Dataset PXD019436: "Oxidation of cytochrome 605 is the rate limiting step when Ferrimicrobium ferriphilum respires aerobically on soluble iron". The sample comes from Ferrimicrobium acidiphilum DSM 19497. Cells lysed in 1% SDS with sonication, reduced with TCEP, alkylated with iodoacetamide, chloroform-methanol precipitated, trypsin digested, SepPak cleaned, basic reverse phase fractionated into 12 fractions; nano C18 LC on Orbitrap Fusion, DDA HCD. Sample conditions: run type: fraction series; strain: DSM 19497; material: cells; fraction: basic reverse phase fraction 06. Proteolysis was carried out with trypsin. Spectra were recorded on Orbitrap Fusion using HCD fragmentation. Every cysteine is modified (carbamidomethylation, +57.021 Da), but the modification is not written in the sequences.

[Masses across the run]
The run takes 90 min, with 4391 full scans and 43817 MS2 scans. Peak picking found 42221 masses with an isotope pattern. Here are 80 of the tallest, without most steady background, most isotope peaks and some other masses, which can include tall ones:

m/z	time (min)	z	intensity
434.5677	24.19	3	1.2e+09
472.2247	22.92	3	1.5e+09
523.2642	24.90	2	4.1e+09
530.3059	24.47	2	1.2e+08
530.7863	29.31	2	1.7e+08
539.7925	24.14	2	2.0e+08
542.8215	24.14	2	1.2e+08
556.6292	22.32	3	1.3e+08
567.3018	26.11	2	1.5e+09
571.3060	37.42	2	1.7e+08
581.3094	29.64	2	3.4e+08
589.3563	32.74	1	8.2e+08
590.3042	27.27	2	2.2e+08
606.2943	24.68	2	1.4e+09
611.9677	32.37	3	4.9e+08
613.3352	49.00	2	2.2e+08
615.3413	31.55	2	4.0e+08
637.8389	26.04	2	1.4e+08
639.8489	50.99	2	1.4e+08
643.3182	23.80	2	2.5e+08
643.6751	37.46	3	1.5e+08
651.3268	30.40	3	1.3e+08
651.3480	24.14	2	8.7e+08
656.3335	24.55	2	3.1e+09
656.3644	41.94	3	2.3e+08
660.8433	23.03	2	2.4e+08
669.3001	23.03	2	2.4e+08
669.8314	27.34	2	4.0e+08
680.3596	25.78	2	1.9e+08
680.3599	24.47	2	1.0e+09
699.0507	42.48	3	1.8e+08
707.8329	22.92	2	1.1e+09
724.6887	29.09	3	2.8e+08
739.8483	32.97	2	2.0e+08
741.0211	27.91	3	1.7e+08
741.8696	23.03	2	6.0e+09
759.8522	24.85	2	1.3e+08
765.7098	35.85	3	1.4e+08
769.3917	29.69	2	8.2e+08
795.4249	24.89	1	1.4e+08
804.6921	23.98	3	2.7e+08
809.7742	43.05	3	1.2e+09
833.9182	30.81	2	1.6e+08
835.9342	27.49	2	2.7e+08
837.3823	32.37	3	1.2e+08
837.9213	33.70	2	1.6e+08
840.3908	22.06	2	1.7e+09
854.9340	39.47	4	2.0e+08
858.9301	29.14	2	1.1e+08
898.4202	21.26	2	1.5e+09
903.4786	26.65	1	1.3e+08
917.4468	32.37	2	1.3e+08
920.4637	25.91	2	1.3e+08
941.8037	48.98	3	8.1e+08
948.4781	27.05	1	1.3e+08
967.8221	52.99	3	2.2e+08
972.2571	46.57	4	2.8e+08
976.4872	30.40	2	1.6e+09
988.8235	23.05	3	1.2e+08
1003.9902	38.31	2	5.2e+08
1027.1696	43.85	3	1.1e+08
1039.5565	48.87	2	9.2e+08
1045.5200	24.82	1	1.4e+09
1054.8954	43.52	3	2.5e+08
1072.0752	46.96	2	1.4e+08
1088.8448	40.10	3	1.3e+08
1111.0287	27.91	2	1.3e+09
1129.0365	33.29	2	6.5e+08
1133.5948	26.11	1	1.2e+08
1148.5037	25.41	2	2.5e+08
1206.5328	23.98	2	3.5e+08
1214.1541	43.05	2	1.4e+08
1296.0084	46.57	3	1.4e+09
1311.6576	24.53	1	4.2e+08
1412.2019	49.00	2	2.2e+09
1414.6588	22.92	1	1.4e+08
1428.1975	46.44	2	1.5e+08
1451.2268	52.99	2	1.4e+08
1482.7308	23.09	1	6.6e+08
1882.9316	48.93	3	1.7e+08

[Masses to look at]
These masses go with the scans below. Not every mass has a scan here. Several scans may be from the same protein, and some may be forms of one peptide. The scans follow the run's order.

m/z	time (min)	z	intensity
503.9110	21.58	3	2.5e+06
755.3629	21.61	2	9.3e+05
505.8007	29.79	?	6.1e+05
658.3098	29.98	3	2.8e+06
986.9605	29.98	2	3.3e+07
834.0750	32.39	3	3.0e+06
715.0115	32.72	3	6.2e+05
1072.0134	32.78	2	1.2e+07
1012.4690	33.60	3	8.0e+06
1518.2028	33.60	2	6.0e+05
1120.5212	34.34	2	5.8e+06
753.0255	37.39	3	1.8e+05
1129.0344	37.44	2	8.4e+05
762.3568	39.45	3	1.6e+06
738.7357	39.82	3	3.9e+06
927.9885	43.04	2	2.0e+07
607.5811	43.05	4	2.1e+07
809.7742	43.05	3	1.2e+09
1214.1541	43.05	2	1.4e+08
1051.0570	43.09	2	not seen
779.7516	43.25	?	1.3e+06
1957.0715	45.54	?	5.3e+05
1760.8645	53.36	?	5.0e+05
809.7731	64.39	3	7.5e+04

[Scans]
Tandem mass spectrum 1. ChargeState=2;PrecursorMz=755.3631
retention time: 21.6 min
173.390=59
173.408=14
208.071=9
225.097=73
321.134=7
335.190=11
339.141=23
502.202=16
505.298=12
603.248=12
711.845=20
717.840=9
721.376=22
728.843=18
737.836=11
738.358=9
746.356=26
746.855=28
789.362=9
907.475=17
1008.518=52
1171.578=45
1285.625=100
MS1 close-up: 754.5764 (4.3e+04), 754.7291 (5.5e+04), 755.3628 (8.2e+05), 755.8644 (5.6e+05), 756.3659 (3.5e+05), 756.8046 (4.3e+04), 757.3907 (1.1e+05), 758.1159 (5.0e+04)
Interpreted peaks: 335.190: y(3), 505.298: y(5), 721.376: y(7), 907.475: y(9), 1008.518: y(10), 1171.578: y(11), 1285.625: y(12), 711.845: y(13)^2, 225.097: b(2), 339.141: b(3), 502.202: b(4), 603.248: b(5), 789.362: b(7), 321.134: b(3)-H2O, 746.356: p-H2O^2, 746.855: p-NH3^2
Best match: SHNYTSVSEGLTSK (99%)

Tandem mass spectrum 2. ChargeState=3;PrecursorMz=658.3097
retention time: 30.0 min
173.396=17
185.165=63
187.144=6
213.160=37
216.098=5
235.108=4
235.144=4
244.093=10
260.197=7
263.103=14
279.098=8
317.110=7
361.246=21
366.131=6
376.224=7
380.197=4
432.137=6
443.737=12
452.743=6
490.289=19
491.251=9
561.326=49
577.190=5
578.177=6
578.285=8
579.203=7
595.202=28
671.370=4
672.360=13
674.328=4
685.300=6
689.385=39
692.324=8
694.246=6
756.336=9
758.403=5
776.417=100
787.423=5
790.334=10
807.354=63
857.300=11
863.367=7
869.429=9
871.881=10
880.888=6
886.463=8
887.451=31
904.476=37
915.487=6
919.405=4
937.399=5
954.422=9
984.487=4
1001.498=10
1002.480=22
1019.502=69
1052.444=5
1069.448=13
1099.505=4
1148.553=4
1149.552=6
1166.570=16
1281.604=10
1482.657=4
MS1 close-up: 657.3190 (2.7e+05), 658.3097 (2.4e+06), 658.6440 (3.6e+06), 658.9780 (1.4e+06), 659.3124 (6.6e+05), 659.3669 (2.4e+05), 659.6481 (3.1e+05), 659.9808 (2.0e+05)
Interpreted peaks: 260.197: y(2), 361.246: y(3), 490.289: y(4), 561.326: y(5), 689.385: y(6), 776.417: y(7), 904.476: y(8), 452.743: y(8)^2, 1019.502: y(9), 1166.570: y(10), 1281.604: y(11), 880.888: y(15)^2, 213.160: b(2), 376.224: b(3), 491.251: b(4), 578.285: b(5), 692.324: b(6), 807.354: b(7), 954.422: b(8), 1069.448: b(9), 671.370: y(6)-H2O, 672.360: y(6)-NH3, 758.403: y(7)-H2O, 380.197: y(7)-NH3^2, 886.463: y(8)-H2O, 887.451: y(8)-NH3, 443.737: y(8)-H2O^2, 1001.498: y(9)-H2O, 1002.480: y(9)-NH3, 1148.553: y(10)-H2O, 1149.552: y(10)-NH3, 871.881: y(15)-H2O^2, 790.334: b(7)-NH3, 937.399: b(8)-NH3, 185.165: a(2), 216.098: int. QS, 235.108: int. DF-CO, 244.093: int. DQ, 263.103: int. DF, 279.098: int. YD, 317.110: int. DSN, 366.131: int. YDS, 432.137: int. DSND
Best match: IVYDSNDFDQSQAETLK (99%)

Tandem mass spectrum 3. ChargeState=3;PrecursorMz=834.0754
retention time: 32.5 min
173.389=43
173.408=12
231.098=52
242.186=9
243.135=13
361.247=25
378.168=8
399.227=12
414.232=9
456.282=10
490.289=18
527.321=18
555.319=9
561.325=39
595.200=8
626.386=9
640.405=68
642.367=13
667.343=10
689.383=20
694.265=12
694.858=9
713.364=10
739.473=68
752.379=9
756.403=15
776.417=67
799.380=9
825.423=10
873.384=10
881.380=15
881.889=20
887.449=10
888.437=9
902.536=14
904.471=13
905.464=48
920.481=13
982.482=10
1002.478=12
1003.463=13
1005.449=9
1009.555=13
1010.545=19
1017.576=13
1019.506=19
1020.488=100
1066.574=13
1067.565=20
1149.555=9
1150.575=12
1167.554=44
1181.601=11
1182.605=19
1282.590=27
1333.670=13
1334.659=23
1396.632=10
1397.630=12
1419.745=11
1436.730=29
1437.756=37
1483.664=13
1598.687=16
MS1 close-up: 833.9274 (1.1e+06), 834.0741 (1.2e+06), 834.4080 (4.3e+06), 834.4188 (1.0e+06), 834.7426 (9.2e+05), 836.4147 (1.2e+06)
Against scan 2, this peptide measures about 527.30 Da heavier. The peaks in common include that scan's y(3), y(4), y(5), y(6) and y(7).
Interpreted peaks: 361.247: y(3), 490.289: y(4), 561.325: y(5), 689.383: y(6), 776.417: y(7), 905.464: y(8), 1020.488: y(9), 1167.554: y(10), 1282.590: y(11), 1396.632: y(12), 1483.664: y(13), 1598.687: y(14), 881.380: y(15)^2, 242.186: b(2), 456.282: b(4), 527.321: b(5), 640.405: b(6), 739.473: b(7), 902.536: b(8), 1017.576: b(9), 1333.670: b(12), 667.343: b(12)^2, 887.449: y(8)-H2O, 888.437: y(8)-NH3, 1002.478: y(9)-H2O, 1003.463: y(9)-NH3, 1149.555: y(10)-H2O, 231.098: int. ET, 378.168: int. VYD, 399.227: int. N(deam)VAI, 881.889: y(15)^2 13C, 1397.630: y(12) 13C
Best match: IKN(deam)VAIVYDSNDFDQ(deam)SQAETLK (95%)

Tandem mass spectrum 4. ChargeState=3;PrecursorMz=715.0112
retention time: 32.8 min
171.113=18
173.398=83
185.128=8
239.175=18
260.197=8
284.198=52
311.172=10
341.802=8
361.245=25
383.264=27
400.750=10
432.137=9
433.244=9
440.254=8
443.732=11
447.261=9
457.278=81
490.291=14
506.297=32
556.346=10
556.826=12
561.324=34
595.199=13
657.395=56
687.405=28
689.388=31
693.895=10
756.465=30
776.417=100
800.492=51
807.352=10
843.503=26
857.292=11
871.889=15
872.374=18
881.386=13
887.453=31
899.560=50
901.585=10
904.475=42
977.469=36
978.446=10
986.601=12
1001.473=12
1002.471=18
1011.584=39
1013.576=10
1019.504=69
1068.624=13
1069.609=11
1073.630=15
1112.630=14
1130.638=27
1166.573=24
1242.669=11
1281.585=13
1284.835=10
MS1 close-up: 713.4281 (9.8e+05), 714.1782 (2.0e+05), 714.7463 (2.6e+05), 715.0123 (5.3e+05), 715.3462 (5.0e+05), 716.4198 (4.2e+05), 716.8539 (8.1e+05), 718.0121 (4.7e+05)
Against scan 2, this peptide measures about 170.10 Da heavier. Recurring here: scan 2's y(4), y(5), y(6), y(7), y(8), y(9), y(10) and y(11). Moved by the same mass: scan 2's b(2) to 383.264 (b(4) here), b(7) to 977.469 (b(9) here).
Interpreted peaks: 260.197: y(2), 361.245: y(3), 490.291: y(4), 561.324: y(5), 689.388: y(6), 776.417: y(7), 904.475: y(8), 1019.504: y(9), 1166.573: y(10), 1281.585: y(11), 171.113: b(2), 284.198: b(3), 383.264: b(4), 977.469: b(9), 887.453: y(8)-NH3, 443.732: y(8)-H2O^2, 1002.471: y(9)-NH3, 871.889: y(15)-H2O^2, 872.374: y(15)-NH3^2, 978.446: y(17)-NH3^2, 185.128: int. AI, 432.137: int. DSND, 447.261: int. AIVY
Best match: VAIVYDSNDFDQSQAETLK (99%)

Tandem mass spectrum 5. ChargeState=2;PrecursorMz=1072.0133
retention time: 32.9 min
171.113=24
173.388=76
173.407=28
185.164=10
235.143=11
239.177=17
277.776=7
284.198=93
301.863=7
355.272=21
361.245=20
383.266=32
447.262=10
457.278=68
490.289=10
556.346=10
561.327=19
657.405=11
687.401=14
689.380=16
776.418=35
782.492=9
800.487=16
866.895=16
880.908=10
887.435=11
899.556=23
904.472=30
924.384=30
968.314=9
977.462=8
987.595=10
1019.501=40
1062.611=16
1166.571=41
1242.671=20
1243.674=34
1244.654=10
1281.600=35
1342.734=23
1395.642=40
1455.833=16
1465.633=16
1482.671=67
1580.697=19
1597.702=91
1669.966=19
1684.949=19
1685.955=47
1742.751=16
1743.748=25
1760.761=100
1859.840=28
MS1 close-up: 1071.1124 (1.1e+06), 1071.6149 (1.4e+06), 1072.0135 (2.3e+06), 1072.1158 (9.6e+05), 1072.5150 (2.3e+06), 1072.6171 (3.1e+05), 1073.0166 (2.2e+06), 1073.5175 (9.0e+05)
The same neutral mass as scan 4, in a different charge state and at about the same time. Recurring here: that scan's y(4), y(5), y(6), y(7), y(8), y(9), y(10) and y(11).
Interpreted peaks: 361.245: y(3), 490.289: y(4), 561.327: y(5), 689.380: y(6), 776.418: y(7), 904.472: y(8), 1019.501: y(9), 1166.571: y(10), 1281.600: y(11), 1395.642: y(12), 1482.671: y(13), 1597.702: y(14), 1760.761: y(15), 1859.840: y(16), 171.113: b(2), 284.198: b(3), 383.266: b(4), 977.462: b(9), 1465.633: y(13)-NH3, 1742.751: y(15)-H2O, 1743.748: y(15)-NH3, 355.272: a(4), 447.262: int. AIVY
Best match: VAIVYDSNDFDQSQAETLK (99%)

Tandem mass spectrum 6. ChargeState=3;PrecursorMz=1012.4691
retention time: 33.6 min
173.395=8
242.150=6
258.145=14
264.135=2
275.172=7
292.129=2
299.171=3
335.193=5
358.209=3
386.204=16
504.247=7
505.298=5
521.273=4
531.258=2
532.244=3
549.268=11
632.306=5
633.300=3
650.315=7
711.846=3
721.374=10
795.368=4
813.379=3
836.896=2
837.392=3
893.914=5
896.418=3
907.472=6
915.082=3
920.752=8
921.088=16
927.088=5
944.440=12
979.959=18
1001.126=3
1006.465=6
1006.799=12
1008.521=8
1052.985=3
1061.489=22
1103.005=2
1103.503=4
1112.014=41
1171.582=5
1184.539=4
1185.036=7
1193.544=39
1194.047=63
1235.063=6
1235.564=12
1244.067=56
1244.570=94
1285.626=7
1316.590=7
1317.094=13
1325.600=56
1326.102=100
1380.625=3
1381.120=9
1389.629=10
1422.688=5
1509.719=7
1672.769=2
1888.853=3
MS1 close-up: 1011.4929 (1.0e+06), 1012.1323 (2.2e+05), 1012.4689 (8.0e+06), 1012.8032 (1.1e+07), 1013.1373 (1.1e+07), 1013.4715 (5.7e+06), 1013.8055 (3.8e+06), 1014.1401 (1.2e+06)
Relative to scan 1, this peptide measures about 1525.67 Da heavier. Recurring here: that scan's y(3), y(5), y(7), y(9), y(10), y(11), y(12) and y(13)^2.
Interpreted peaks: 335.193: y(3), 505.298: y(5), 721.374: y(7), 907.472: y(9), 1008.521: y(10), 1171.582: y(11), 1285.626: y(12), 1422.688: y(13), 711.846: y(13)^2, 1509.719: y(14), 1672.769: y(15), 836.896: y(15)^2, 893.914: y(16)^2, 944.440: y(17)^2, 979.959: y(18)^2, 1061.489: y(19)^2, 1112.014: y(20)^2, 1193.544: y(21)^2, 1244.067: y(22)^2, 1325.600: y(23)^2, 1389.629: y(24)^2, 258.145: b(3), 386.204: b(4), 549.268: b(5), 650.315: b(6), 813.379: b(7), 1052.985: y(19)-NH3^2, 1103.005: y(20)-H2O^2, 1103.503: y(20)-NH3^2, 1184.539: y(21)-H2O^2, 1185.036: y(21)-NH3^2, 1235.063: y(22)-H2O^2, 1235.564: y(22)-NH3^2, 1316.590: y(23)-H2O^2, 1317.094: y(23)-NH3^2, 1380.625: y(24)-H2O^2, 1381.120: y(24)-NH3^2, 531.258: b(5)-H2O, 532.244: b(5)-NH3, 632.306: b(6)-H2O, 795.368: b(7)-H2O, 896.418: b(8)-H2O, 358.209: a(4), 521.273: a(5), 1006.465: p-H2O^3, 1006.799: p-NH3^3, 242.150: int. LQ, 264.135: int. QY-CO, 292.129: int. QY, 299.171: int. GLQ, 837.392: y(15)^2 13C, 1194.047: y(21)^2 13C, 1244.570: y(22)^2 13C, 1326.102: y(23)^2 13C
Best match: SGLQYTYTYATNYSHNYTSVSEGLTSK (99%)

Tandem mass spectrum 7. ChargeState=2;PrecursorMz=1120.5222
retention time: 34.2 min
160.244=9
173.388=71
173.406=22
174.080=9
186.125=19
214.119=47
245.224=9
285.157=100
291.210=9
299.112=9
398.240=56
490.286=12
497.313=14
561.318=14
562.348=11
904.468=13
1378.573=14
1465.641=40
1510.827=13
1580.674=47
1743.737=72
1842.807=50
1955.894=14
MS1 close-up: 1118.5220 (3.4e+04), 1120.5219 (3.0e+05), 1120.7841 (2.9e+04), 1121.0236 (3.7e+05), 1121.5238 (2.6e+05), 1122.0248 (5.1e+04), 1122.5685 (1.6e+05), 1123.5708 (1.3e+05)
Interpreted peaks: 490.286: y(4), 561.318: y(5), 904.468: y(8), 1465.641: y(13), 1580.674: y(14), 1743.737: y(15), 1842.807: y(16), 1955.894: y(17), 214.119: b(2), 285.157: b(3), 398.240: b(4), 497.313: b(5), 186.125: a(2)
Best match: NVAIVYDSN(-nh3)DFDQSQAETLK (35%); alternatively something else (65%)

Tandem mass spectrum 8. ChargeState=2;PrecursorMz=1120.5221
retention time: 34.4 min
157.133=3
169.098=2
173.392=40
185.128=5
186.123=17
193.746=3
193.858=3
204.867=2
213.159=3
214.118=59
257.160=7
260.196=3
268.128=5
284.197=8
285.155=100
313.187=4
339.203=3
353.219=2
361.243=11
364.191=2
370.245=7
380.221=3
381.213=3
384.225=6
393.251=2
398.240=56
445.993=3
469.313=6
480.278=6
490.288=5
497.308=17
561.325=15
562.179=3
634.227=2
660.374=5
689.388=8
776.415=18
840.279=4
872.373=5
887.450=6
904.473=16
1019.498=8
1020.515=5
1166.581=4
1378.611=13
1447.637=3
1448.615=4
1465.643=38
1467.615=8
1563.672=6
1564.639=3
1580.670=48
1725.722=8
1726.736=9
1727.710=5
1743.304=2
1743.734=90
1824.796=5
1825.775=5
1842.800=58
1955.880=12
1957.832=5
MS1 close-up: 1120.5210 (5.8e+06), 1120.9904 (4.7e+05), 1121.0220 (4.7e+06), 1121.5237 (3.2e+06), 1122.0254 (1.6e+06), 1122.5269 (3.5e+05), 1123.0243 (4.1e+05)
Compared with scan 5, this peptide measures about 97.02 Da heavier. Recurring here: scan 5's y(3), y(4), y(5), y(6), y(7), y(8) and y(9). Shifted by that mass: that scan's y(11) to 1378.611 (y(12) here).
Interpreted peaks: 260.196: y(2), 361.243: y(3), 490.288: y(4), 561.325: y(5), 689.388: y(6), 776.415: y(7), 904.473: y(8), 1019.498: y(9), 1378.611: y(12), 1465.643: y(13), 1580.670: y(14), 1743.734: y(15), 872.373: y(15)^2, 1842.800: y(16), 1955.880: y(17), 214.118: b(2), 285.155: b(3), 398.240: b(4), 497.308: b(5), 660.374: b(6), 887.450: y(8)-NH3, 1447.637: y(13)-H2O, 1448.615: y(13)-NH3, 1725.722: y(15)-H2O, 1824.796: y(16)-H2O, 1825.775: y(16)-NH3, 268.128: b(3)-NH3, 381.213: b(4)-NH3, 480.278: b(5)-NH3, 186.123: a(2), 257.160: a(3), 370.245: a(4), 469.313: a(5), 157.133: int. AI-CO, 185.128: int. AI, 213.159: int. IV, 284.197: int. VAI, 1726.736: y(15)-H2O 13C
Best match: NVAIVYDSN(-nh3)DFDQSQAETLK (75%); alternatively something else (25%)

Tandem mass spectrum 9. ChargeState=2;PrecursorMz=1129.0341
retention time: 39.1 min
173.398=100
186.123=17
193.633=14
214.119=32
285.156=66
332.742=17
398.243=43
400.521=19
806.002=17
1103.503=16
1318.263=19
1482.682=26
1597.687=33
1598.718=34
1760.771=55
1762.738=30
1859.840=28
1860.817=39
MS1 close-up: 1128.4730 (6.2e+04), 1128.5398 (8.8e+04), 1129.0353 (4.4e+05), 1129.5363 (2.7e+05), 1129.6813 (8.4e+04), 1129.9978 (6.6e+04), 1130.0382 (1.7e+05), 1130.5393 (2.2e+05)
Relative to scan 5, the neutral mass is about 114.04 Da heavier. Recurring here: that scan's y(13), y(14), y(15) and y(16). Shifted by that mass: that scan's b(2) to 285.156 (b(3) here), b(3) to 398.243 (b(4) here).
Interpreted peaks: 1482.682: y(13), 1597.687: y(14), 1760.771: y(15), 1859.840: y(16), 214.119: b(2), 285.156: b(3), 398.243: b(4), 186.123: a(2)
Best match: NVAIVYDSNDFDQSQAETLK (90%)

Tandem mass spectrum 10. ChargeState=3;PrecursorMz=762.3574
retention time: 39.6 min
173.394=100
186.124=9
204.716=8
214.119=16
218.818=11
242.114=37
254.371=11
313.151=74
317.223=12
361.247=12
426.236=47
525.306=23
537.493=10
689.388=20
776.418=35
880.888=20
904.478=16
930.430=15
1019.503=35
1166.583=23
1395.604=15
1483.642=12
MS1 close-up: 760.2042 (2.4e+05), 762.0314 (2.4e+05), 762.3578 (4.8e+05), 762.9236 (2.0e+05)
Compared with scan 9, this peptide measures about 28.00 Da heavier. Moved by the same mass: that scan's b(2) to 242.114, b(3) to 313.151, b(4) to 426.236.
Interpreted peaks: 361.247: y(3), 689.388: y(6), 776.418: y(7), 904.478: y(8), 1019.503: y(9), 1166.583: y(10), 880.888: y(15)^2, 930.430: y(16)^2, 242.114: b(2), 313.151: b(3), 426.236: b(4), 525.306: b(5), 214.119: a(2)
Best match: (fo)-NVAIVYDSNDFDQSQAETLK (85%); alternatively something else (15%)

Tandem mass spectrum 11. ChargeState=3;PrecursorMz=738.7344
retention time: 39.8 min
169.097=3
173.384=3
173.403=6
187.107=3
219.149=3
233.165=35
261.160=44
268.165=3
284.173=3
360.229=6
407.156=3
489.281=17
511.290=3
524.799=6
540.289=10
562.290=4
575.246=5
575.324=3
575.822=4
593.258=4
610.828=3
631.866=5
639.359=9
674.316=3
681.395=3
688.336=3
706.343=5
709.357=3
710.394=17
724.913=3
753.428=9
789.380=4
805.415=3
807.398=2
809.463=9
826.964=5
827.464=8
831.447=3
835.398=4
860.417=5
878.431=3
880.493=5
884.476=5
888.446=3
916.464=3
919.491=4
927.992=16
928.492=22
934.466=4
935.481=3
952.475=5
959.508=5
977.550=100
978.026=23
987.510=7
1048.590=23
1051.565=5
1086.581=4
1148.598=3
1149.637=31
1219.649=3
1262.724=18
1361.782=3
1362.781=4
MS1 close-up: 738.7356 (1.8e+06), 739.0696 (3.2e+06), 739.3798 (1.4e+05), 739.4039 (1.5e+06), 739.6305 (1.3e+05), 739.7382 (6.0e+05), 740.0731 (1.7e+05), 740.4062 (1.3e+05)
Interpreted peaks: 284.173: y(2), 540.289: y(5), 639.359: y(6), 710.394: y(7), 809.463: y(8), 880.493: y(9), 977.550: y(10), 489.281: y(10)^2, 1048.590: y(11), 524.799: y(11)^2, 1149.637: y(12), 575.324: y(12)^2, 1262.724: y(13), 631.866: y(13)^2, 1361.782: y(14), 681.395: y(14)^2, 724.913: y(15)^2, 753.428: y(16)^2, 826.964: y(17)^2, 884.476: y(18)^2, 927.992: y(19)^2, 261.160: b(2), 360.229: b(3), 562.290: b(5), 709.357: b(6), 952.475: b(9), 835.398: b(8)-H2O, 934.466: b(9)-H2O, 1148.598: b(11)-H2O, 1219.649: b(12)-H2O, 233.165: a(2), 169.097: int. AP, 187.107: int. VS, 268.165: int. PAV, 407.156: int. SDFG, 575.822: y(12)^2 13C, 827.464: y(17)^2 13C, 928.492: y(19)^2 13C, 1362.781: y(14) 13C
Best match: IFVSDFGSVLTAPAVAVGQAHK (99%)

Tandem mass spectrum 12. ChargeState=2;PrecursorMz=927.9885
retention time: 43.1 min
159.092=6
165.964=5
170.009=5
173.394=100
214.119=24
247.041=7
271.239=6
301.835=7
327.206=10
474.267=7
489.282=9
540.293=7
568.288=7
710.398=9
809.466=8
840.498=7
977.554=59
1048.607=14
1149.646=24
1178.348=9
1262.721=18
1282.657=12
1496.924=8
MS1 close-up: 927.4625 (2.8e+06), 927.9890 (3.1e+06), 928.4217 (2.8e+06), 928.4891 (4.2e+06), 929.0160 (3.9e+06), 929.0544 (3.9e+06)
Against scan 11, the neutral mass is about 359.22 Da lighter. The peaks in common include that scan's y(5), y(7), y(8), y(10), y(10)^2, y(11), y(12) and y(13).
Interpreted peaks: 540.293: y(5), 710.398: y(7), 809.466: y(8), 977.554: y(10), 489.282: y(10)^2, 1048.607: y(11), 1149.646: y(12), 1262.721: y(13), 327.206: int. VAVG
Best match: SDFGSVLTAPAVAVGQAHK (90%)

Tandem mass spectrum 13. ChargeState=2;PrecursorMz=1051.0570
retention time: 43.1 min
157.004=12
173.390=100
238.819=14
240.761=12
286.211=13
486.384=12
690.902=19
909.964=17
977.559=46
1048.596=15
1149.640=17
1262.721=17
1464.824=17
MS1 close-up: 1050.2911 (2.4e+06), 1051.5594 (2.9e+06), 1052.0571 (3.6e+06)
Relative to scan 11, this peptide measures about 113.08 Da lighter. Shared peaks include that scan's y(10), y(11), y(12) and y(13).
Interpreted peaks: 977.559: y(10), 1048.596: y(11), 1149.640: y(12), 1262.721: y(13)
Best match: FVSDFGSVLTAPAVAVGQAHK (60%); alternatively something else (40%)

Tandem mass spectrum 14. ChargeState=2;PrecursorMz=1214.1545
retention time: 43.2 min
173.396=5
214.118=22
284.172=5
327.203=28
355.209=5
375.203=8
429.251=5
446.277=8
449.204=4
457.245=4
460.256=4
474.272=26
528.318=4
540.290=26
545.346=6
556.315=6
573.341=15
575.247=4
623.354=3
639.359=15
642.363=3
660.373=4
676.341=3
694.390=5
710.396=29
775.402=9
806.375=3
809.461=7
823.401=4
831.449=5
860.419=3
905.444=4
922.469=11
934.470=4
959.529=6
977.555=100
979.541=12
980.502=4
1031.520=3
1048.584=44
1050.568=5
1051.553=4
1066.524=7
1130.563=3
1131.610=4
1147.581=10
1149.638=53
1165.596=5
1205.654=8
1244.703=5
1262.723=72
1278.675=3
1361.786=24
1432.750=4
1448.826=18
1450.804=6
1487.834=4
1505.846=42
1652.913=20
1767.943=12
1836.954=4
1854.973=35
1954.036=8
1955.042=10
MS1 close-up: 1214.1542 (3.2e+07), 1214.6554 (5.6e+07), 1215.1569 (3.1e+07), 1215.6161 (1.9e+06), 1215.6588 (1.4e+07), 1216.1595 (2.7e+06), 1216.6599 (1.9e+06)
Compared with scan 11, the neutral mass is about 213.11 Da heavier. Recurring here: that scan's y(6), y(7), y(8), y(10), y(11), y(12), y(13) and y(14). Shifted by that mass: that scan's b(2) to 474.272 (b(4) here), b(3) to 573.341 (b(5) here), b(5) to 775.402 (b(7) here), b(6) to 922.469 (b(8) here), b(9) to 1165.596 (b(11) here).
Interpreted peaks: 284.172: y(2), 355.209: y(3), 540.290: y(5), 639.359: y(6), 710.396: y(7), 809.461: y(8), 977.555: y(10), 1048.584: y(11), 1149.638: y(12), 1262.723: y(13), 1361.786: y(14), 1448.826: y(15), 1505.846: y(16), 1652.913: y(17), 1767.943: y(18), 1854.973: y(19), 1954.036: y(20), 214.118: b(2), 327.203: b(3), 474.272: b(4), 573.341: b(5), 660.373: b(6), 775.402: b(7), 922.469: b(8), 1066.524: b(10), 1165.596: b(11), 1278.675: b(12), 1244.703: y(13)-H2O, 623.354: y(13)-NH3^2, 1487.834: y(16)-H2O, 1836.954: y(19)-H2O, 457.245: b(4)-NH3, 556.315: b(5)-NH3, 642.363: b(6)-H2O, 905.444: b(8)-NH3, 1147.581: b(11)-H2O, 1432.750: b(14)-H2O, 446.277: a(4), 545.346: a(5), 1205.654: p-NH3^2, 375.203: int. NIF, 449.204: int. FVSD, 1955.042: y(20) 13C
Best match: VNIFVSDFGSVLTAPAVAVGQAHK (99%)

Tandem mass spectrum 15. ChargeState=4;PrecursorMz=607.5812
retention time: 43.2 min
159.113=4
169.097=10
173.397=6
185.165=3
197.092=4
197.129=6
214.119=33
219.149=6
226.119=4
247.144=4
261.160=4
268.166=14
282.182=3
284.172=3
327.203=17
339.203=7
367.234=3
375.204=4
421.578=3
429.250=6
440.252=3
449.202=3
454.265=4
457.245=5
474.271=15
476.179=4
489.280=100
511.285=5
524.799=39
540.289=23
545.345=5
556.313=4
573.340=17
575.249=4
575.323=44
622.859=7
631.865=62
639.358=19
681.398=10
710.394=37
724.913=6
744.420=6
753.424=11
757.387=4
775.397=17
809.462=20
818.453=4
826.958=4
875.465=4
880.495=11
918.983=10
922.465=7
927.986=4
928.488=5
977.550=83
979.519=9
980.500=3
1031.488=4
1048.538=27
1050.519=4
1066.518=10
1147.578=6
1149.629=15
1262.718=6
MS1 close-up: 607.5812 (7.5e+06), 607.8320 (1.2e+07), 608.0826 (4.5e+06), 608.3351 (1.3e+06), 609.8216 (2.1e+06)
Same neutral mass as scan 14, at another charge and at about the same time. Recurring here: scan 14's y(2), y(5), y(6), y(7), y(8), y(10), y(12) and y(13).
Interpreted peaks: 284.172: y(2), 540.289: y(5), 639.358: y(6), 710.394: y(7), 809.462: y(8), 880.495: y(9), 977.550: y(10), 489.280: y(10)^2, 524.799: y(11)^2, 1149.629: y(12), 575.323: y(12)^2, 1262.718: y(13), 631.865: y(13)^2, 421.578: y(13)^3, 681.398: y(14)^2, 724.913: y(15)^2, 753.424: y(16)^2, 826.958: y(17)^2, 927.986: y(19)^2, 214.119: b(2), 327.203: b(3), 474.271: b(4), 573.340: b(5), 775.397: b(7), 922.465: b(8), 1066.518: b(10), 622.859: y(13)-H2O^2, 744.420: y(16)-H2O^2, 818.453: y(17)-NH3^2, 875.465: y(18)-H2O^2, 918.983: y(19)-H2O^2, 197.092: b(2)-NH3, 457.245: b(4)-NH3, 556.313: b(5)-NH3, 757.387: b(7)-H2O, 1147.578: b(11)-H2O, 545.345: a(5), 169.097: int. AP, 219.149: int. FV-CO, 247.144: int. FV, 261.160: int. IF, 268.166: int. PAV, 339.203: int. APAV, 375.204: int. NIF, 449.202: int. FVSD, 928.488: y(19)^2 13C
Best match: VNIFVSDFGSVLTAPAVAVGQAHK (99%)

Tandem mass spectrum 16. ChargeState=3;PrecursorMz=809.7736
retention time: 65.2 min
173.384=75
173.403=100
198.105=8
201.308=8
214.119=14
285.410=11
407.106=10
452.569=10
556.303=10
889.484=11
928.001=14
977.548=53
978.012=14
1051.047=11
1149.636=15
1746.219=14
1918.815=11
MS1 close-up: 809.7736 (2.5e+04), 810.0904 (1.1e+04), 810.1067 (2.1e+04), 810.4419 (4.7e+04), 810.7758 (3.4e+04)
The same neutral mass as scan 15, at another charge, but 22 min later. The peaks in common include that scan's b(2), y(10), y(12) and y(19)^2.
Interpreted peaks: 977.548: y(10), 1149.636: y(12), 928.001: y(19)^2, 1051.047: y(21)^2, 214.119: b(2), 556.303: b(5)-NH3
Best match: VNIFVSDFGSVLTAPAVAVGQAHK (60%); alternatively something else (40%)

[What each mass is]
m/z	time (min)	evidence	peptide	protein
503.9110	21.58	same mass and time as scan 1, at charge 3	SHNYTSVSEGLTSK	livK
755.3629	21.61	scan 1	SHNYTSVSEGLTSK	livK
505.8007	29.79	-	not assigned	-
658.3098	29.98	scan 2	IVYDSNDFDQSQAETLK	livK
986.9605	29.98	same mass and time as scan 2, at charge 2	IVYDSNDFDQSQAETLK	livK
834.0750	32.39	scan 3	IKN(deam)VAIVYDSNDFDQ(deam)SQAETLK	livK
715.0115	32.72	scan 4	VAIVYDSNDFDQSQAETLK	livK
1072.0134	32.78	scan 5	VAIVYDSNDFDQSQAETLK	livK
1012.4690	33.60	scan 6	SGLQYTYTYATNYSHNYTSVSEGLTSK	livK
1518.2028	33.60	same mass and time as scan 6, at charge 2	SGLQYTYTYATNYSHNYTSVSEGLTSK	livK
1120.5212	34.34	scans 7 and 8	NVAIVYDSN(-nh3)DFDQSQAETLK (uncertain)	livK, if the peptide is right
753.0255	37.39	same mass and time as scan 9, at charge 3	NVAIVYDSNDFDQSQAETLK	livK
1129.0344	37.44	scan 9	NVAIVYDSNDFDQSQAETLK	livK
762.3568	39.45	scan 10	(fo)-NVAIVYDSNDFDQSQAETLK	livK
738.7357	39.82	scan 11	IFVSDFGSVLTAPAVAVGQAHK	livK
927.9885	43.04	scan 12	SDFGSVLTAPAVAVGQAHK	livK
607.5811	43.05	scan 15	VNIFVSDFGSVLTAPAVAVGQAHK	livK
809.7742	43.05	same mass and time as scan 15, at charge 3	VNIFVSDFGSVLTAPAVAVGQAHK	livK
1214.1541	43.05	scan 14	VNIFVSDFGSVLTAPAVAVGQAHK	livK
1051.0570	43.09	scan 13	FVSDFGSVLTAPAVAVGQAHK (uncertain)	livK, if the peptide is right
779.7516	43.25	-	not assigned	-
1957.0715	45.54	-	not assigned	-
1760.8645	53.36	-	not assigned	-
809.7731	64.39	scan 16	VNIFVSDFGSVLTAPAVAVGQAHK (uncertain)	livK, if the peptide is right

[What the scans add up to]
- Scans 1, 2, 3, 4, 5, 6, 9, 10, 11, 12, 14 and 15: 9 peptides of Leucine-specific-binding protein (livK, A0A0D8FQH3). These scans cover residues 117-140, 185-206 and 289-315 of its 421 residues. Scans 7, 8, 13 and 16 may belong here too.